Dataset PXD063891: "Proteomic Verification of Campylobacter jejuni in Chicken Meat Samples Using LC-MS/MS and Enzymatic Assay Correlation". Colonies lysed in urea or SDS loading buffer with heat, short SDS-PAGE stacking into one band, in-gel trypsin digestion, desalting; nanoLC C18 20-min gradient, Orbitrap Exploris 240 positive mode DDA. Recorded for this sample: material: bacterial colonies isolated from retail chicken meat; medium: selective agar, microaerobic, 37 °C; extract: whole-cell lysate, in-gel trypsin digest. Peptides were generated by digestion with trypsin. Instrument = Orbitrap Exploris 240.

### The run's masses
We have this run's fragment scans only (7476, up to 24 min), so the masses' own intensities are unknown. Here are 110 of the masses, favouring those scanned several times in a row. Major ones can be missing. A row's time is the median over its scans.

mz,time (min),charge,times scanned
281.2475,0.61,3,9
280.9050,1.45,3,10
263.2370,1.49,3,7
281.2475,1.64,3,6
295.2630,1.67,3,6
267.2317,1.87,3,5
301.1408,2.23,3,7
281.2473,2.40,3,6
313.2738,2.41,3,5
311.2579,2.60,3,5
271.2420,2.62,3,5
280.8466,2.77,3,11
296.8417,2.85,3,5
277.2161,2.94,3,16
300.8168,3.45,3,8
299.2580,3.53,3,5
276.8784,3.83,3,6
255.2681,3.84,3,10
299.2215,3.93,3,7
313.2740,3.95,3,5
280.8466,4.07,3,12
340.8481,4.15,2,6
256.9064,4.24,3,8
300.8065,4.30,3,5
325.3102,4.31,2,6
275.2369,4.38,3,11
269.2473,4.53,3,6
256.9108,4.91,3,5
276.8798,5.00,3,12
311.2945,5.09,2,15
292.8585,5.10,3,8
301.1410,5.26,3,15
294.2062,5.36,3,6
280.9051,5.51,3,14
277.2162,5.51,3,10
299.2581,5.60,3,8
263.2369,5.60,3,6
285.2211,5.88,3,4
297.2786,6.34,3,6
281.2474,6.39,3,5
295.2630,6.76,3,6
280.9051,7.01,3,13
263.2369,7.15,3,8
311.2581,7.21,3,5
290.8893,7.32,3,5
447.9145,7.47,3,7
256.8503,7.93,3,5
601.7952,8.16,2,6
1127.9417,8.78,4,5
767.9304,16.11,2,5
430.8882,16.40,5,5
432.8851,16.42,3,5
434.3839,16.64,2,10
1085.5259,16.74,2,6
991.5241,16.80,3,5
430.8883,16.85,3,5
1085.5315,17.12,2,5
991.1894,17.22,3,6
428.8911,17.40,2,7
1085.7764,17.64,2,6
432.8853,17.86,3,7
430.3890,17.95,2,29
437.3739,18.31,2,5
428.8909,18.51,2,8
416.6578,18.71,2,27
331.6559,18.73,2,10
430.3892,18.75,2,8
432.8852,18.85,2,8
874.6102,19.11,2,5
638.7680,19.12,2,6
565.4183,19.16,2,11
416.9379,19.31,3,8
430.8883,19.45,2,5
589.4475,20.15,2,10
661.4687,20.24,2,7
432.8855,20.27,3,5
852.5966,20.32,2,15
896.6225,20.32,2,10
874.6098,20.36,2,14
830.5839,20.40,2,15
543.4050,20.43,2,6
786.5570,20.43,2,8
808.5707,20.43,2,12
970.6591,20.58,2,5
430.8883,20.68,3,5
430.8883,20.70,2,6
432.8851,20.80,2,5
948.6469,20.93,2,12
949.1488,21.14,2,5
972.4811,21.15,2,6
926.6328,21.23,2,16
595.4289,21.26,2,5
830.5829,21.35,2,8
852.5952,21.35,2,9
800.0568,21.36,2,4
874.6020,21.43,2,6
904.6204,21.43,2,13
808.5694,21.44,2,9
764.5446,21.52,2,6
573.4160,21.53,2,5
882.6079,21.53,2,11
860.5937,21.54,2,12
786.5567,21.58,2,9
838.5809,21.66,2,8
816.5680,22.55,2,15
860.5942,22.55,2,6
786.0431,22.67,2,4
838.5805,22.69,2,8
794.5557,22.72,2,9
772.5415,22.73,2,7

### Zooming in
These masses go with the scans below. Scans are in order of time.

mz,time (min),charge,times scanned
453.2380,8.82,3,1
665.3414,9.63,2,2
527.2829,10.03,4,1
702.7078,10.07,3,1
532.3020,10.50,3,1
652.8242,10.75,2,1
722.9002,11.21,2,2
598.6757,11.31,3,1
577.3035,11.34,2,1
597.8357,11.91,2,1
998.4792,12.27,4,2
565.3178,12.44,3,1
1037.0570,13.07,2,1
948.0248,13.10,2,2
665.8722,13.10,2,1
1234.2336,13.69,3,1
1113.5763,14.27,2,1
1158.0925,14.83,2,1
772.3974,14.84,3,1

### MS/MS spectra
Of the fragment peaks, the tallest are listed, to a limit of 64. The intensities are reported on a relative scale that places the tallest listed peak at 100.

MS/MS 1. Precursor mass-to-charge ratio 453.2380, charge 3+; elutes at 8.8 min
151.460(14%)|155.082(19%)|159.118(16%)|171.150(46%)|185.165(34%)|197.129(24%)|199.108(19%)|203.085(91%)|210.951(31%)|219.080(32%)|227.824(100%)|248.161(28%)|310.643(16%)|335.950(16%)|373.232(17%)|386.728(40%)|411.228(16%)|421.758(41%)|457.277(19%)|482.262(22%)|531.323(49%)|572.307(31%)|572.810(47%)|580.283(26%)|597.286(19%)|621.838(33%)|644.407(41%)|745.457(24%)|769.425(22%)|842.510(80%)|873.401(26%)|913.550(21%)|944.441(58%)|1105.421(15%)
Matched peaks: 944.441 y8 | 171.150 a2 | 248.161 y2 | 580.283 y10^2+ | 873.401 y7 | 482.262 y4 | 597.286 y5 | 411.228 y3
Candidate: VVSKAEFDAYTK - very high

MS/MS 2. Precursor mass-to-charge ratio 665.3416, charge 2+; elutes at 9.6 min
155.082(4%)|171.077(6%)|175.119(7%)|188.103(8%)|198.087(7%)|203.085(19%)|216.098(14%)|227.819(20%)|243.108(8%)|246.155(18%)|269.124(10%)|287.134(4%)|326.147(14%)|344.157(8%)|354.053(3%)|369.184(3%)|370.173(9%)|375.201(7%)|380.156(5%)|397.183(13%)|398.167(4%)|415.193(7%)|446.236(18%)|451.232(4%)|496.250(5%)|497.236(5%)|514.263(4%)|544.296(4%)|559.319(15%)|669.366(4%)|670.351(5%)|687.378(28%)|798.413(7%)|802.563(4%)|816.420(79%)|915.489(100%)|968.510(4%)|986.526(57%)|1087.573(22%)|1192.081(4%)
Matched peaks: 915.489 y8 | 816.420 y7 | 986.526 y9 | 687.378 y6 | 1087.573 y10 | 446.236 y4 | 246.155 y2 | 559.319 y5 | 216.098 NT internal | 326.147 b4-H2O | 397.183 b5-H2O | 269.124 ANT-H2O internal | 344.157 b4 | 188.103 NT-CO internal | 243.108 b3 | 198.087 NT-H2O internal | 375.201 y3 | 798.413 y7-H2O | 415.193 b5 | 175.119 y1 | 670.351 y6-NH3 | 497.236 b6-NH3 | 496.250 b6-H2O | 398.167 b5-NH3 | 544.296 y10^2+ | 287.134 ANT internal | 968.510 y9-H2O | 669.366 y6-H2O | 514.263 b6
Candidate: GANTAVEQIAEAR - very high

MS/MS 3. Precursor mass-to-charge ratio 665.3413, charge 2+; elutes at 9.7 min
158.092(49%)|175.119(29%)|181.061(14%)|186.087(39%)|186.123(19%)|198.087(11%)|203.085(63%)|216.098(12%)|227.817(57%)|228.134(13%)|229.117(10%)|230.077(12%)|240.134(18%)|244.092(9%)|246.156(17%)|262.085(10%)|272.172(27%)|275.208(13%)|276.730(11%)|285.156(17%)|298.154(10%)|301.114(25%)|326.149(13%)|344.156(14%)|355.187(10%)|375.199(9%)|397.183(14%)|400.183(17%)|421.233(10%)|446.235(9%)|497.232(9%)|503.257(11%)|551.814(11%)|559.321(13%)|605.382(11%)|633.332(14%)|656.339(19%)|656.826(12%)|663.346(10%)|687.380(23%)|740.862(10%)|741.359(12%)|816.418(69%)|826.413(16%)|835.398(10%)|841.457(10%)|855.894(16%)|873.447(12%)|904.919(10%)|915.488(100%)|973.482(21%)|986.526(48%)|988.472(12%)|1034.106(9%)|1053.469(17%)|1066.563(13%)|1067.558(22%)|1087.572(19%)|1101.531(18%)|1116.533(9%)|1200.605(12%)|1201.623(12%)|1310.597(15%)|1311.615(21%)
Same precursor as scan 2 and at about the same time. Recurring here: that scan's y3, y4, y5, y6, y7, y8, y9 and y10.
Matched peaks: 915.488 y8 | 816.418 y7 | 158.092 y1-NH3 | 986.526 y9 | 175.119 y1 | 687.380 y6 | 656.339 parent-H2O^2+ | 1087.572 y10 | 246.156 y2 | 344.156 b4 | 397.183 b5-H2O | 559.321 y5 | 326.149 b4-H2O | 1201.623 y11 | 656.826 parent-NH3^2+ | 446.235 y4 | 497.232 b6-NH3 | 375.199 y3
Candidate: GANTAVEQIAEAR - very high

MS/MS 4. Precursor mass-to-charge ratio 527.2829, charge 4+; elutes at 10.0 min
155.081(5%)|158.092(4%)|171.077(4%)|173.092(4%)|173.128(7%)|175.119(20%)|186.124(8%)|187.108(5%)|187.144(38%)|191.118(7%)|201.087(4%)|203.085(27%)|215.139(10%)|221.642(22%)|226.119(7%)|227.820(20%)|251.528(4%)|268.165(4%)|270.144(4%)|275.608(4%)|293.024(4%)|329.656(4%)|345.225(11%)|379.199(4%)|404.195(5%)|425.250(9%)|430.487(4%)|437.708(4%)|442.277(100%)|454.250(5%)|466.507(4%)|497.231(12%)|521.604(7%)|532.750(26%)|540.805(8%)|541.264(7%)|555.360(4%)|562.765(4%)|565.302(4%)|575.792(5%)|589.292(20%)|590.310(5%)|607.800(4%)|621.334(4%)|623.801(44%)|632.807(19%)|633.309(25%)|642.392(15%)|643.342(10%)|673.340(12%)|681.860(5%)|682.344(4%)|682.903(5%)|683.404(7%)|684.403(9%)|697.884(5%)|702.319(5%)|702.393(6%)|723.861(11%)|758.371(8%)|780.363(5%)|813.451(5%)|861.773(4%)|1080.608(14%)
Matched peaks: 442.277 y4 | 623.801 b13-H2O^2+ | 532.750 b11^2+ | 633.309 b13^2+ isotope | 221.642 y4^2+ | 175.119 y1 | 589.292 b12^2+ | 632.807 b13^2+ | 642.392 y6 | 673.340 b14-H2O^2+ | 497.231 b10^2+ | 723.861 b15-H2O^2+ | 345.225 y3 | 425.250 y4-NH3 | 226.119 b3-H2O | 155.081 b2-H2O | 702.319 b7 | 187.108 SV internal | 555.360 y5 | 158.092 y1-NH3 | 682.344 b14^2+ | 173.092 b2 | 268.165 LPG internal
Candidate: ATAYHGTPHGALSVTSLPGLR - very high

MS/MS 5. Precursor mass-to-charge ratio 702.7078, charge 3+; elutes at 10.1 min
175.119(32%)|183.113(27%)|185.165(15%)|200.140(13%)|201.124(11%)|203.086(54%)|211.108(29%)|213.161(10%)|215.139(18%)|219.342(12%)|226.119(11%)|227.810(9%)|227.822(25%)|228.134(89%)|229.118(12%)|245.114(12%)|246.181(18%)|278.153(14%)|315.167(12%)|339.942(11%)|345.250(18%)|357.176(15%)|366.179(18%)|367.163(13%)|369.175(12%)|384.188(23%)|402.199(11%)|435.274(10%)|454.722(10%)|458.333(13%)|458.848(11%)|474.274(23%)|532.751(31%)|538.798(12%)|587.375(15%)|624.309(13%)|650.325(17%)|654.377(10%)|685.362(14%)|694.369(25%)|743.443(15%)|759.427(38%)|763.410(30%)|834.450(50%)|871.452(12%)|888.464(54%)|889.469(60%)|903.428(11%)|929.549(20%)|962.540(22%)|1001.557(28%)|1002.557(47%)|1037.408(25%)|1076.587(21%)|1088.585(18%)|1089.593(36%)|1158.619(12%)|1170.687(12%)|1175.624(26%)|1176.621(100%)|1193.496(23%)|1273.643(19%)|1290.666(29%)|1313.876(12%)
Matched peaks: 175.119 y1 | 532.751 b11^2+ | 929.549 y9 | 743.443 y7 | 1170.687 y12 | 226.119 b3-H2O | 654.377 y13^2+
Candidate: ATAYHGTPHGALSVTSLPGLR - high

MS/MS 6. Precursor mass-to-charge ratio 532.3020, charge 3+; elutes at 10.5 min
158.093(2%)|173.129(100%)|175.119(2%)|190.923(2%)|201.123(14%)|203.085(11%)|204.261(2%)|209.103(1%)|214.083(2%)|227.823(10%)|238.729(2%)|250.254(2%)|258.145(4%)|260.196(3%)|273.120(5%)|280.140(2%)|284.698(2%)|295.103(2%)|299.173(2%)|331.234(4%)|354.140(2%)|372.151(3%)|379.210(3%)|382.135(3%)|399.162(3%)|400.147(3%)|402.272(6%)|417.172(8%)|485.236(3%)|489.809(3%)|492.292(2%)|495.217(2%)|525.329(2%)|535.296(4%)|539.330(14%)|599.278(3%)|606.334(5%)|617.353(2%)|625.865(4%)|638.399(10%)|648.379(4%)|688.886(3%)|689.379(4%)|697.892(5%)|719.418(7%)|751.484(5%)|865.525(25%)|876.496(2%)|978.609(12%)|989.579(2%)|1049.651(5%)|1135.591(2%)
Matched peaks: 173.129 a2 | 865.525 y8 | 201.123 b2 | 539.330 y5 | 978.609 y9 | 638.399 y6 | 402.272 y4 | 1049.651 y10 | 273.120 SNA internal | 697.892 y14^2+ | 751.484 y7 | 689.379 y14-NH3^2+ | 331.234 y3 | 258.145 b3 | 625.865 y12^2+ | 688.886 y14-H2O^2+ | 260.196 y2 | 599.278 b7-H2O | 379.210 VHAA internal | 489.809 y9^2+ | 525.329 y10^2+ | 617.353 y12-NH3^2+ | 299.173 NAI internal | 280.140 HAA internal | 209.103 HA internal
Candidate: SLGSSNAINIVHAAIK - very high

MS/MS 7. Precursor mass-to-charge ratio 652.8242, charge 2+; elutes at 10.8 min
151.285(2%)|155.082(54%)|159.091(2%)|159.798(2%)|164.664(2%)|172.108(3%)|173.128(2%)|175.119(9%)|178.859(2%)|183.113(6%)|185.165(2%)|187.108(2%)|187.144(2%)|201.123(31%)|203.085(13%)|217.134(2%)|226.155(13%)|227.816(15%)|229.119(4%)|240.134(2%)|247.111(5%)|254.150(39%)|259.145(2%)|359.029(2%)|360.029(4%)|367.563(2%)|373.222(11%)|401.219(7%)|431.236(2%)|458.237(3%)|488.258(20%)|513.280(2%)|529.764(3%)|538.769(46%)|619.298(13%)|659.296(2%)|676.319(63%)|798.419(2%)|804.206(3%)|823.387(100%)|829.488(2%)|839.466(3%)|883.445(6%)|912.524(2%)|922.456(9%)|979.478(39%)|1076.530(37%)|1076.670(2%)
Matched peaks: 823.387 y8 | 676.319 y7 | 155.082 PG internal | 538.769 y11^2+ | 254.150 VPG internal | 979.478 y10 | 1076.530 y11 | 201.123 a2 | 488.258 y5 | 619.298 y6 | 175.119 y1 | 922.456 y9 | 401.219 PGVF internal | 229.119 b2 | 458.237 PGVFG internal | 431.236 y4 | 659.296 y7-NH3
Candidate: EVPGVFGMGNAAR - very high

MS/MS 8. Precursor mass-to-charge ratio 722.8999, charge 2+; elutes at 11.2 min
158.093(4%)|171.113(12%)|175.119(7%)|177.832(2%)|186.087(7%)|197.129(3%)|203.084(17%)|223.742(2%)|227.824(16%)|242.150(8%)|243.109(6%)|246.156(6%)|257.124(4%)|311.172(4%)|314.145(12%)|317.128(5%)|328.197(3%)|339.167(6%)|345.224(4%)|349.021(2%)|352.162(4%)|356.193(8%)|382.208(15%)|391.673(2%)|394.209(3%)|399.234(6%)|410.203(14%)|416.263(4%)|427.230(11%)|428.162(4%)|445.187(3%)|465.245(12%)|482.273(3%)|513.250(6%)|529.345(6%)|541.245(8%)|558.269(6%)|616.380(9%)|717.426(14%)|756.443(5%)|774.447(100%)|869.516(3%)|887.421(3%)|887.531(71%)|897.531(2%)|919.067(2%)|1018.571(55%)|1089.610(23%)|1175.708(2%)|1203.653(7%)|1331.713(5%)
Matched peaks: 774.447 y8 | 887.531 y9 | 1018.571 y10 | 1089.610 y11 | 203.084 AM internal | 410.203 b5-NH3 | 717.426 y7 | 171.113 b2 | 314.145 GANA internal | 427.230 b5 | 616.380 y6 | 541.245 b6-NH3 | 242.150 b3 | 356.193 b4 | 175.119 y1 | 1203.653 y12 | 186.087 AN internal | 339.167 b4-NH3 | 246.156 y2 | 243.109 GAN internal | 399.234 y4-NH3 | 529.345 y5 | 558.269 b6 | 317.128 NAM internal | 756.443 y8-H2O | 1331.713 y14 | 257.124 ANA internal | 416.263 y4 | 158.093 y1-NH3 | 345.224 y3 | 869.516 y9-H2O | 328.197 y3-NH3
Candidate: LGANAMLGTSLAVAR - very high

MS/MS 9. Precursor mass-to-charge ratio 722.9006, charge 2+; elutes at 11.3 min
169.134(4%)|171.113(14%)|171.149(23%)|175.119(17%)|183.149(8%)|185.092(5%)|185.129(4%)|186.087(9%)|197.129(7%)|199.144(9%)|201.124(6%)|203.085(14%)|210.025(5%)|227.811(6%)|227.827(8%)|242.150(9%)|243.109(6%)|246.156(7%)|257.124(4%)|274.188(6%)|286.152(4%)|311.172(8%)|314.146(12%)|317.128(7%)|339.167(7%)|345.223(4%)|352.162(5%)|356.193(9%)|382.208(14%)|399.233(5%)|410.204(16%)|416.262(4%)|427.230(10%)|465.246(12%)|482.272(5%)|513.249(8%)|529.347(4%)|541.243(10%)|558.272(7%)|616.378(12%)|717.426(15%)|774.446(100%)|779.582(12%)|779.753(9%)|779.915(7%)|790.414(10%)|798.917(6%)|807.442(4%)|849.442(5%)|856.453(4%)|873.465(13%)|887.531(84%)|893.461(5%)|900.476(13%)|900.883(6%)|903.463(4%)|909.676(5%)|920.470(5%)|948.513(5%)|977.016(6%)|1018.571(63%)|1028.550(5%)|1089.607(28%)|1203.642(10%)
The same precursor as scan 8 and at about the same time. The peaks in common include that scan's y5, y6, y7, y8, y9, y10, y11 and y12.
Matched peaks: 774.446 y8 | 887.531 y9 | 1018.571 y10 | 1089.607 y11 | 175.119 y1 | 410.204 b5-NH3 | 717.426 y7 | 171.113 b2 | 203.085 AM internal | 616.378 y6 | 314.146 GANA internal | 541.243 b6-NH3 | 427.230 b5 | 1203.642 y12 | 356.193 b4 | 186.087 AN internal | 242.150 b3 | 558.272 b6 | 339.167 b4-NH3 | 246.156 y2 | 317.128 NAM internal | 243.109 GAN internal | 201.124 SL internal | 399.233 y4-NH3 | 529.347 y5 | 185.129 LA internal | 257.124 ANA internal | 345.223 y3 | 416.262 y4
Candidate: LGANAMLGTSLAVAR - very high

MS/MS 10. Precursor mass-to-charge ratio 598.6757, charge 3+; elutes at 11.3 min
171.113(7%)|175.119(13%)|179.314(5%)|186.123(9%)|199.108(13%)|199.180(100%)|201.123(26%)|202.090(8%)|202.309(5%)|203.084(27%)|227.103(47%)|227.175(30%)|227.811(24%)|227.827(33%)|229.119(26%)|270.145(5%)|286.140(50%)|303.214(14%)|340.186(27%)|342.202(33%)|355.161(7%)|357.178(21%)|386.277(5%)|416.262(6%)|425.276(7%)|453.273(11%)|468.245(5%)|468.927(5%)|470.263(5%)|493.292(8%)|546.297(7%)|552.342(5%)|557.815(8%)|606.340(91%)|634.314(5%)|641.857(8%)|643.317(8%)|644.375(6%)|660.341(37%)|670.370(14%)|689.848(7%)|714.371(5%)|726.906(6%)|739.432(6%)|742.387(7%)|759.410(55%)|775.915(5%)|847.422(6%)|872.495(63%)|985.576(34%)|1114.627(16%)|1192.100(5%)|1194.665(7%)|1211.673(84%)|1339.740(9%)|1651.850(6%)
Matched peaks: 199.180 a2 | 606.340 y10^2+ | 1211.673 y10 | 872.495 y7 | 759.410 y6 | 286.140 DLG internal | 227.103 PE internal | 660.341 y5 | 985.576 y8 | 342.202 b3 | 227.175 b2 | 340.186 PEI internal | 229.119 LD internal | 201.123 LD-CO internal | 357.178 DLGA internal | 1114.627 y9 | 670.370 y12^2+ | 303.214 y2 | 175.119 y1 | 199.108 PE-CO internal | 453.273 PEII internal | 1339.740 y12 | 557.815 y9^2+ | 641.857 y11^2+ | 643.317 y5-NH3 | 493.292 y8^2+ | 546.297 y4 | 742.387 y6-NH3 | 171.113 LG internal | 355.161 GAPE internal | 726.906 y13^2+ | 552.342 PEIIV internal | 775.915 y14-NH3^2+
Candidate: LLDLGAPEIIVNNEKR - high; or LIDLGAPEIIVNNEKR - very low

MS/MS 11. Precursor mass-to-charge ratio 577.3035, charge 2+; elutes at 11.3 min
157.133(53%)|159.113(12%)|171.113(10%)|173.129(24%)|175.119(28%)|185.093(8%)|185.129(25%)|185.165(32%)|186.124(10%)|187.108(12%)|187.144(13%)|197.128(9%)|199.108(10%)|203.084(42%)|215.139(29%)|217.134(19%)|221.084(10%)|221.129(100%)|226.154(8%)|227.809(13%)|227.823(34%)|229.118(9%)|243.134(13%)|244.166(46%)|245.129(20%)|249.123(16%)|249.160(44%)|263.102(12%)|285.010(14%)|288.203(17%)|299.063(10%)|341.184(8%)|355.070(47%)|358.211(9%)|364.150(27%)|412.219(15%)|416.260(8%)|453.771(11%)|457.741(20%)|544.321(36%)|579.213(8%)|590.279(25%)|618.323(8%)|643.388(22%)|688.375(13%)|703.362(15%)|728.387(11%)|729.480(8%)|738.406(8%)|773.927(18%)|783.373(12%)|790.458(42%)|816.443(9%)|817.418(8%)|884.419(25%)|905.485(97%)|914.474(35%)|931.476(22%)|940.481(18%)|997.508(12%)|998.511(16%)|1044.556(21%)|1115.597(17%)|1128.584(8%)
Matched peaks: 221.129 a2 | 905.485 y7 | 790.458 y6 | 544.321 y4 | 175.119 y1 | 364.150 b3 | 643.388 y5 | 288.203 y2 | 249.123 b2 | 416.260 y3
Candidate: TFDFVQQIR - very high

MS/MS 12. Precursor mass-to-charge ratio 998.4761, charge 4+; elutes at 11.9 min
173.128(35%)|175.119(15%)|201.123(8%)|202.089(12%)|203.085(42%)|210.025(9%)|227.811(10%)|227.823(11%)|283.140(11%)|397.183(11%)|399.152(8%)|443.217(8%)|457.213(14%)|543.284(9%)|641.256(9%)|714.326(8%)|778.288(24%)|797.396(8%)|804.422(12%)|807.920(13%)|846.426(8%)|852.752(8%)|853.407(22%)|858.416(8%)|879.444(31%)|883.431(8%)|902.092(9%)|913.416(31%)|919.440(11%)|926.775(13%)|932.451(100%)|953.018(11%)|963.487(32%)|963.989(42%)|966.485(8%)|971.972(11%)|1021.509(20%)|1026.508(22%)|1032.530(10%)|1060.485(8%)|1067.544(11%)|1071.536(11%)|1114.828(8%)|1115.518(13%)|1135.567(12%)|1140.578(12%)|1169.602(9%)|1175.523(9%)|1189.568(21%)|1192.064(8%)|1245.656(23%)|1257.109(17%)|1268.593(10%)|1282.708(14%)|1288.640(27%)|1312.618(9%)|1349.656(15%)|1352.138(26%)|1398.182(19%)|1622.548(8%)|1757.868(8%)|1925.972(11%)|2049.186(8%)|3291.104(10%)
Matched peaks: 963.989 y18^2+ isotope | 963.487 y18^2+ | 879.444 y16^2+ | 913.416 b9 | 1288.640 b12 | 1352.138 y25^2+ | 1026.508 b10 | 1189.568 b11 | 175.119 y1 | 457.213 b9^2+ | 804.422 y7 | 1925.972 y18 | 283.140 b6-H2O^2+ | 919.440 y8 | 1071.536 y20^2+ | 1032.530 y9 | 1169.602 y10 | 399.152 PADD internal | 1757.868 y16 | 714.326 b7
Candidate: GHSITSMQAIYVPADDYTDPAPATTFAHLDATTELNR - high

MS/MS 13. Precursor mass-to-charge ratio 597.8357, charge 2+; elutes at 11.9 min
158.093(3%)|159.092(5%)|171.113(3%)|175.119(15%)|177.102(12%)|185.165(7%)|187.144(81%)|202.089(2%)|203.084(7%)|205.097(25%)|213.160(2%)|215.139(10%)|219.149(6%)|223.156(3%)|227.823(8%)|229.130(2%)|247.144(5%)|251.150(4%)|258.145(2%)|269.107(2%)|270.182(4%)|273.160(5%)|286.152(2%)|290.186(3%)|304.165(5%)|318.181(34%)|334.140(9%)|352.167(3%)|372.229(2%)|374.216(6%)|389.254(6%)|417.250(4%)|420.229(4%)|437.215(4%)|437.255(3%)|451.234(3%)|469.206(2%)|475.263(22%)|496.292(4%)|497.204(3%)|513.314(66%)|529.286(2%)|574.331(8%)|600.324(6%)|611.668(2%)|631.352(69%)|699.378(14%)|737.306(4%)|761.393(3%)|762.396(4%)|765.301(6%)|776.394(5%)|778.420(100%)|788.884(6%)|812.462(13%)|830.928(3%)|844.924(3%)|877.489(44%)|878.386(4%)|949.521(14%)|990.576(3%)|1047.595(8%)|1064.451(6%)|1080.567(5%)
Matched peaks: 778.420 y8 | 631.352 y7 | 877.489 y9 | 318.181 b3 | 205.097 b2 | 475.263 y5 | 175.119 y1 | 949.521 b10 | 177.102 a2 | 1047.595 y11 | 574.331 y6 | 185.165 IV-CO internal | 389.254 a4 | 374.216 y4 | 219.149 VF-CO internal | 247.144 VF internal | 304.165 VFG internal | 270.182 GIV internal | 417.250 b4 | 171.113 GI internal | 158.093 y1-NH3 | 990.576 y10 | 290.186 a3 | 761.393 y8-NH3 | 229.130 y2-NH3 | 258.145 GVT internal | 213.160 IV internal
Candidate: FGIVFGVTGAAR - very high

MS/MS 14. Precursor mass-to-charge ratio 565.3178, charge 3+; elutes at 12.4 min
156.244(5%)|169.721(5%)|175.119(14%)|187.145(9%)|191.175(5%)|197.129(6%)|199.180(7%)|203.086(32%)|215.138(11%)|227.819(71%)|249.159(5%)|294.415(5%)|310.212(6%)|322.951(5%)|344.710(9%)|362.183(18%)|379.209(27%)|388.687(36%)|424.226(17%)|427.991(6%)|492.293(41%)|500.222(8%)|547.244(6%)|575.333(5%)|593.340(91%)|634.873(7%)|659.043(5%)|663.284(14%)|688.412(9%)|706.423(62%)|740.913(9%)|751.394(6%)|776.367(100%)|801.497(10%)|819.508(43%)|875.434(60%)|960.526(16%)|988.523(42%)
Matched peaks: 776.367 b6 | 593.340 y5 | 706.423 y6 | 875.434 b7 | 819.508 y7 | 988.523 b8 | 492.293 y4 | 388.687 b6^2+ | 379.209 y3 | 362.183 y3-NH3 | 960.526 a8 | 175.119 y1 | 215.138 LT internal | 801.497 y7-H2O | 187.145 LT-CO internal | 688.412 y6-H2O | 344.710 y6-H2O^2+ | 500.222 RNND internal | 197.129 LT-H2O internal | 575.333 y5-H2O | 249.159 a2
Candidate: LYRNNDVLLTLFGR - very high

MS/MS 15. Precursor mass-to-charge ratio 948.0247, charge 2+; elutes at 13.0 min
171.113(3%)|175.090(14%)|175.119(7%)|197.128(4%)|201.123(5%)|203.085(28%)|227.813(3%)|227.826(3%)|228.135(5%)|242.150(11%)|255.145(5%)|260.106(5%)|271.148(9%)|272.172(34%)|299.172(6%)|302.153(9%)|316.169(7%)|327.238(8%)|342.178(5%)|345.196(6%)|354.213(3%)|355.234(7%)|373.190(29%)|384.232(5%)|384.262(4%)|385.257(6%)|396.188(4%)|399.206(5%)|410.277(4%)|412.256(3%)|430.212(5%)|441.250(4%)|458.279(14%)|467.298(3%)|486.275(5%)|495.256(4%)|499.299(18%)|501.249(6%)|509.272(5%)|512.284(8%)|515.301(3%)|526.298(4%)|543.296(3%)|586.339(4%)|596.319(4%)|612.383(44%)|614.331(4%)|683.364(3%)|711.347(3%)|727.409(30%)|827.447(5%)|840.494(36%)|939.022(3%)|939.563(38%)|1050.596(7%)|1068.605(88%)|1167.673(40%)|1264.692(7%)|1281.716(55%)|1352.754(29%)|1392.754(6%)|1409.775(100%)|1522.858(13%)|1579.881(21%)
Matched peaks: 1409.775 y13 | 1068.605 y9 | 1281.716 y11 | 612.383 y5 | 1167.673 y10 | 939.563 y8 | 840.494 y7 | 272.172 y2 | 727.409 y6 | 1352.754 y12 | 373.190 b4 | 203.085 b2 | 1579.881 y15 | 499.299 y4 | 175.090 a2 | 458.279 a5 | 1522.858 y14 | 242.150 ALG internal | 355.234 ALGL internal | 316.169 b3 | 1050.596 y9-H2O | 1264.692 y11-NH3 | 175.119 y1 | 299.172 GLGA internal | 345.196 a4 | 1392.754 y13-NH3 | 385.257 y3 | 255.145 y2-NH3 | 228.135 IN internal | 827.447 b9 | 486.275 b5 | 342.178 GANV internal | 614.331 b7 | 596.319 b7-H2O | 526.298 y9-NH3^2+ | 586.339 a7 | 171.113 LG internal | 711.347 b8-NH3 | 939.022 parent-H2O^2+ | 543.296 b6 | 515.301 a6
Candidate: MALGLGANVEVIDINIPR - very high

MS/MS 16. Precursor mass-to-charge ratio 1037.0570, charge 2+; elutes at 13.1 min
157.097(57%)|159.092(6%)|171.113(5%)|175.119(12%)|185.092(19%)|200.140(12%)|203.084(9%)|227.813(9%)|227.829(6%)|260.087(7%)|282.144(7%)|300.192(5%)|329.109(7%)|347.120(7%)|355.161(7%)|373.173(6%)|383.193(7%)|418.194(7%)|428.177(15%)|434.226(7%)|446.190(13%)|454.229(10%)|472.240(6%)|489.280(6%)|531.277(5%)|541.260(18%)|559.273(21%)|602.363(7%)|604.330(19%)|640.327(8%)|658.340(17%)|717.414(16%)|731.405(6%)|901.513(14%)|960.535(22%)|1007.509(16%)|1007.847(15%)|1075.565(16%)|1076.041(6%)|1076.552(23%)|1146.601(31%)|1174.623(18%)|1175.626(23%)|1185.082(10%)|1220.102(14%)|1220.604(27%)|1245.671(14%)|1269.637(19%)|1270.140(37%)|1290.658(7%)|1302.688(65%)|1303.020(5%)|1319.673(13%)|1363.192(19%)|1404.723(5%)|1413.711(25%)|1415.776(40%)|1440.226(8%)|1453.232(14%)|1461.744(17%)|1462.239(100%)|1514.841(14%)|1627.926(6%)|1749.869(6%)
Matched peaks: 1302.688 y14 | 1415.776 y15 | 1146.601 y12 | 960.535 y10 | 559.273 b6 | 604.330 y6 | 541.260 b6-H2O | 658.340 b7 | 717.414 y7 | 1075.565 y11 | 428.177 b5-H2O | 1514.841 y16 | 1245.671 y13 | 446.190 b5 | 640.327 b7-H2O | 329.109 b4-H2O | 347.120 b4 | 434.226 y4 | 260.087 b3 | 418.194 a5 | 1627.926 y17 | 300.192 SVL internal | 531.277 a6
Candidate: SGDSVLVLGVADGSVLGLDATK - very high

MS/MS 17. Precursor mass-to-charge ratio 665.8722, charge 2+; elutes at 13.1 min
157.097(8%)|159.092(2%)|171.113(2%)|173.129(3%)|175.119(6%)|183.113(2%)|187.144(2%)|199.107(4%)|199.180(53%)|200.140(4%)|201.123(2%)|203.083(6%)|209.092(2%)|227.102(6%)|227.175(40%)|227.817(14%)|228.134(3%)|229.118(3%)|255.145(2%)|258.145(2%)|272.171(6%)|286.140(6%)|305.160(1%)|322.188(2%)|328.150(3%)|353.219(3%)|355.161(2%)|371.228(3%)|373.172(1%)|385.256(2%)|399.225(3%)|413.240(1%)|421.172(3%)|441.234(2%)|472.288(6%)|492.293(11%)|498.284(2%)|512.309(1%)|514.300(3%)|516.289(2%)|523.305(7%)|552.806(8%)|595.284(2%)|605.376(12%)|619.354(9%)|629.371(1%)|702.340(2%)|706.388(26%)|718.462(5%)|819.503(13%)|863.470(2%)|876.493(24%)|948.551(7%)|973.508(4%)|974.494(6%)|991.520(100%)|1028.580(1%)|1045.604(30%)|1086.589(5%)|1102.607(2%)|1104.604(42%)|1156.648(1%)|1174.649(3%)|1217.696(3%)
Matched peaks: 1045.604 y9 | 819.503 y7 | 605.376 y5 | 492.293 y4 | 157.097 b2 | 523.305 y9^2+ | 948.551 y8 | 286.140 b3 | 175.119 y1 | 718.462 y6 | 514.300 y9-H2O^2+ | 1174.649 y10 | 328.150 PET internal | 258.145 a3 | 322.188 y2 | 441.234 PETL internal | 305.160 y2-NH3 | 1028.580 y9-NH3
Candidate: GVEPETLLGIFR - very high
Probably co-isolated: LLIDGLSFSLPR, 2+, precursor 665.89. Ions: 227.175 b2 | 272.171 y2 | 385.256 y3 | 472.288 y4 | 512.309 b5 | 619.354 y5 | 706.388 y6 | 876.493 y8 | 991.520 y9 | 1104.604 y10 | 1217.696 y11

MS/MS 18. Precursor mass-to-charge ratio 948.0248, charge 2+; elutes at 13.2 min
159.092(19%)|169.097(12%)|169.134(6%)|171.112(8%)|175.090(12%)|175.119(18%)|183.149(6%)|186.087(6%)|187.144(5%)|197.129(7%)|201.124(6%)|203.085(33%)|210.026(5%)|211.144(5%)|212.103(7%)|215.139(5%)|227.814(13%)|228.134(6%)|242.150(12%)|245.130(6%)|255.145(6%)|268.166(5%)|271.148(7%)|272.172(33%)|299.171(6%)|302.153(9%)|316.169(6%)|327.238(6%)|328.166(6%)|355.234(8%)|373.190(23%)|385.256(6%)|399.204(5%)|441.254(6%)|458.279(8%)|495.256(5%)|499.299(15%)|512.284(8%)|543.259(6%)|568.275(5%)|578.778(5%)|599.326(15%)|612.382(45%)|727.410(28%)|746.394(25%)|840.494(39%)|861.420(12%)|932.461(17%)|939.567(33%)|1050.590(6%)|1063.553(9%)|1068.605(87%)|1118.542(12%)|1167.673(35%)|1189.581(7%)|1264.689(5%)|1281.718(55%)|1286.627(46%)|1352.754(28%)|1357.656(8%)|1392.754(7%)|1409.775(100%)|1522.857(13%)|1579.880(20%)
Same precursor as scan 15 and at about the same time. Shared peaks include that scan's y8, y9, y10, y11, y12, y13, y14 and y15.
Matched peaks: 1409.775 y13 | 1068.605 y9 | 1281.718 y11 | 612.382 y5 | 840.494 y7 | 1167.673 y10 | 203.085 b2 | 272.172 y2 | 939.567 y8 | 1352.754 y12 | 727.410 y6 | 373.190 b4 | 1579.880 y15 | 175.119 y1 | 499.299 y4 | 1522.857 y14 | 242.150 ALG internal | 175.090 a2 | 355.234 ALGL internal | 171.112 LG internal | 1392.754 y13-NH3 | 183.149 IP-CO internal | 228.134 IN internal | 255.145 y2-NH3 | 385.256 y3 | 1050.590 y9-H2O | 186.087 AN internal | 316.169 b3 | 299.171 GLGA internal | 211.144 IP internal | 1264.689 y11-NH3
Candidate: MALGLGANVEVIDINIPR - very high

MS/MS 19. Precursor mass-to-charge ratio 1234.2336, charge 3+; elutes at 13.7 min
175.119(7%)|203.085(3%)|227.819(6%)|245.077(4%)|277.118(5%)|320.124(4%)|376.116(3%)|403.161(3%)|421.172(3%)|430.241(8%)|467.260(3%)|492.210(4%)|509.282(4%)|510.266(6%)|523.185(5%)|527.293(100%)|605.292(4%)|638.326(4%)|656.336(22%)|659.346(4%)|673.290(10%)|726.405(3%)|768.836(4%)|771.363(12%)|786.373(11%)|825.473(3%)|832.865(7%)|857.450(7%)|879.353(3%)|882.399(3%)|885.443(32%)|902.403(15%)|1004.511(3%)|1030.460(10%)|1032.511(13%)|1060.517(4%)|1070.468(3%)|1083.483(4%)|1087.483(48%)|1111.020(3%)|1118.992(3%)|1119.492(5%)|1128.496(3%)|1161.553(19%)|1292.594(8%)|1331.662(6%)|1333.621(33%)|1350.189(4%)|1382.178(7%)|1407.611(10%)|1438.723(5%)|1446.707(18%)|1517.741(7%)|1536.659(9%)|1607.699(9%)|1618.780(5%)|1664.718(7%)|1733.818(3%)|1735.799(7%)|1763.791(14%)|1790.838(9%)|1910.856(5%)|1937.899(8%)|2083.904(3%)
Matched peaks: 527.293 y5 | 1087.483 y10 | 1333.621 y12 | 885.443 b8 | 656.336 y6 | 1161.553 b10 | 1446.707 y13 | 902.403 y8 | 1763.791 b16 | 1032.511 b9 | 771.363 y7 | 786.373 b7 | 673.290 b6 | 1407.611 b12 | 1030.460 y9 | 1790.838 y17 | 1536.659 b13 | 1607.699 b14 | 430.241 y4 | 1292.594 b11 | 1937.899 y18 | 1664.718 b15 | 1735.799 a16 | 175.119 y1 | 1517.741 y14 | 832.865 b15^2+ | 857.450 a8 | 510.266 y5-NH3 | 1910.856 b17 | 1618.780 y15 | 1119.492 b21-NH3^2+ | 277.118 FE internal | 523.185 FEMD internal | 768.836 b13^2+ | 245.077 DE internal | 638.326 y6-H2O | 1083.483 b20-H2O^2+ | 509.282 y5-H2O | 320.124 FGD internal | 376.116 EMD internal | 882.399 b16^2+ | 1004.511 a9 | 1733.818 y16 | 421.172 FGDT internal | 1118.992 b21-H2O^2+
Candidate: TREGNDLVFEMDEAGVFGDTALVFGQMDEPPGTR - very high

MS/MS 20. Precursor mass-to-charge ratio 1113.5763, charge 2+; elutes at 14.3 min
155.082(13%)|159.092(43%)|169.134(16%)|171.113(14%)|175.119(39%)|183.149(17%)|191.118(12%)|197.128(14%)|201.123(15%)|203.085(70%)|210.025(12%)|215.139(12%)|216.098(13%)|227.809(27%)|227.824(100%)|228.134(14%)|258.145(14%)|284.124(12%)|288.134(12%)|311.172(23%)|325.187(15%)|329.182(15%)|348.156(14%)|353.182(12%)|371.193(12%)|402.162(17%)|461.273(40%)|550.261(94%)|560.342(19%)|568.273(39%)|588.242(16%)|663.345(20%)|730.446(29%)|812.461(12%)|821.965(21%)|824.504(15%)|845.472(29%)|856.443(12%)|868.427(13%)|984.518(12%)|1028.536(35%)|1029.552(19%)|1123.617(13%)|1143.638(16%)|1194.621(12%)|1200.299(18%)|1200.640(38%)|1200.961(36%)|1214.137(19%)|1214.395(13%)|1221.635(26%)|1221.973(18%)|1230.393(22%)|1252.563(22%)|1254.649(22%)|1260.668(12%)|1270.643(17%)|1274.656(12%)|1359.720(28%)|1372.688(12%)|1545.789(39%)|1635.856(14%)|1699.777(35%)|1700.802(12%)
Matched peaks: none
Candidate: no peptide assigned

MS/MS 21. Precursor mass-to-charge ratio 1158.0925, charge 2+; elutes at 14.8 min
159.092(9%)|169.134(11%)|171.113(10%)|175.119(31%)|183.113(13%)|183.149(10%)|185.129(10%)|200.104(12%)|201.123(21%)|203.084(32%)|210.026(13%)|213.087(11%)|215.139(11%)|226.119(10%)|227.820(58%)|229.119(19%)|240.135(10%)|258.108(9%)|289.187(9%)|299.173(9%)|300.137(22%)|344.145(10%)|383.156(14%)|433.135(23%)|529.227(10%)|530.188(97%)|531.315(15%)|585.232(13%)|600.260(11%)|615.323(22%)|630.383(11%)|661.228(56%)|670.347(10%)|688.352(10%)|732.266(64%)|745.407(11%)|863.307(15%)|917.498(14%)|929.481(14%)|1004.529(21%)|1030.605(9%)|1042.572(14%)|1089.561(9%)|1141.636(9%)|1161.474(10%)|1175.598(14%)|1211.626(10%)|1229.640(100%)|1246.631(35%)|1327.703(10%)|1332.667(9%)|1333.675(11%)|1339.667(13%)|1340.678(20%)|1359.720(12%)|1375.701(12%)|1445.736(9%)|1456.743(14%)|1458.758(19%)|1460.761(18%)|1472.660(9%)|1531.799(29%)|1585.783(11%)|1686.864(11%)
Matched peaks: 1246.631 y12 | 175.119 y1 | 1531.799 y15 | 1460.761 y14 | 917.498 y9 | 1175.598 y11 | 1359.720 y13
Candidate: GVLDDANVATIAEEAETLAASVR - high

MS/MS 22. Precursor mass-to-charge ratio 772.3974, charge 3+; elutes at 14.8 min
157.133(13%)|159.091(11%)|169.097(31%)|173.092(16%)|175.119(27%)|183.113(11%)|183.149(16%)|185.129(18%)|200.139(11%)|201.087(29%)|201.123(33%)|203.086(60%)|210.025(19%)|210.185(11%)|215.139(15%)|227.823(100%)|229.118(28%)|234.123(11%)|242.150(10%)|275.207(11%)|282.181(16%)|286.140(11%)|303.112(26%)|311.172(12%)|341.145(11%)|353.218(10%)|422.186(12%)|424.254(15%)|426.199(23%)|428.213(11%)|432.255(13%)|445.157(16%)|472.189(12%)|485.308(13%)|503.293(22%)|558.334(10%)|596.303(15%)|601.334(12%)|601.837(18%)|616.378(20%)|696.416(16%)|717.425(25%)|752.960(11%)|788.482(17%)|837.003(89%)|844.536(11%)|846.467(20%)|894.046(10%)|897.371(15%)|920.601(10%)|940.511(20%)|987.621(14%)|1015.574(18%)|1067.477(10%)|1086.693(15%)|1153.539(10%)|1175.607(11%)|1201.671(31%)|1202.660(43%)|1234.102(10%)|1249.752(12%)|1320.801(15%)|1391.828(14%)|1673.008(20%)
Matched peaks: 175.119 y1 | 717.425 y7 | 503.293 y5 | 616.378 y6 | 846.467 y8 | 432.255 y4
Candidate: GVLDDANVATIAEEAETLAASVR - high

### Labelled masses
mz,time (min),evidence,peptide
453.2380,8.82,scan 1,VVSKAEFDAYTK
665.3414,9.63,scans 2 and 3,GANTAVEQIAEAR
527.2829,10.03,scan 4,ATAYHGTPHGALSVTSLPGLR
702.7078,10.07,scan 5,ATAYHGTPHGALSVTSLPGLR
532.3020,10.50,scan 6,SLGSSNAINIVHAAIK
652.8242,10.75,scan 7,EVPGVFGMGNAAR
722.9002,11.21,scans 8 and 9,LGANAMLGTSLAVAR
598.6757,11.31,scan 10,LLDLGAPEIIVNNEKR
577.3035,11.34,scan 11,TFDFVQQIR
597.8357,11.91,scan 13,FGIVFGVTGAAR
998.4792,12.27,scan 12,GHSITSMQAIYVPADDYTDPAPATTFAHLDATTELNR
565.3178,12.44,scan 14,LYRNNDVLLTLFGR
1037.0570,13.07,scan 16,SGDSVLVLGVADGSVLGLDATK
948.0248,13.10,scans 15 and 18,MALGLGANVEVIDINIPR
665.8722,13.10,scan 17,GVEPETLLGIFR
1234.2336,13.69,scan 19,TREGNDLVFEMDEAGVFGDTALVFGQMDEPPGTR
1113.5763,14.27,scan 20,not assigned
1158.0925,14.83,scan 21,GVLDDANVATIAEEAETLAASVR
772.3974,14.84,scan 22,GVLDDANVATIAEEAETLAASVR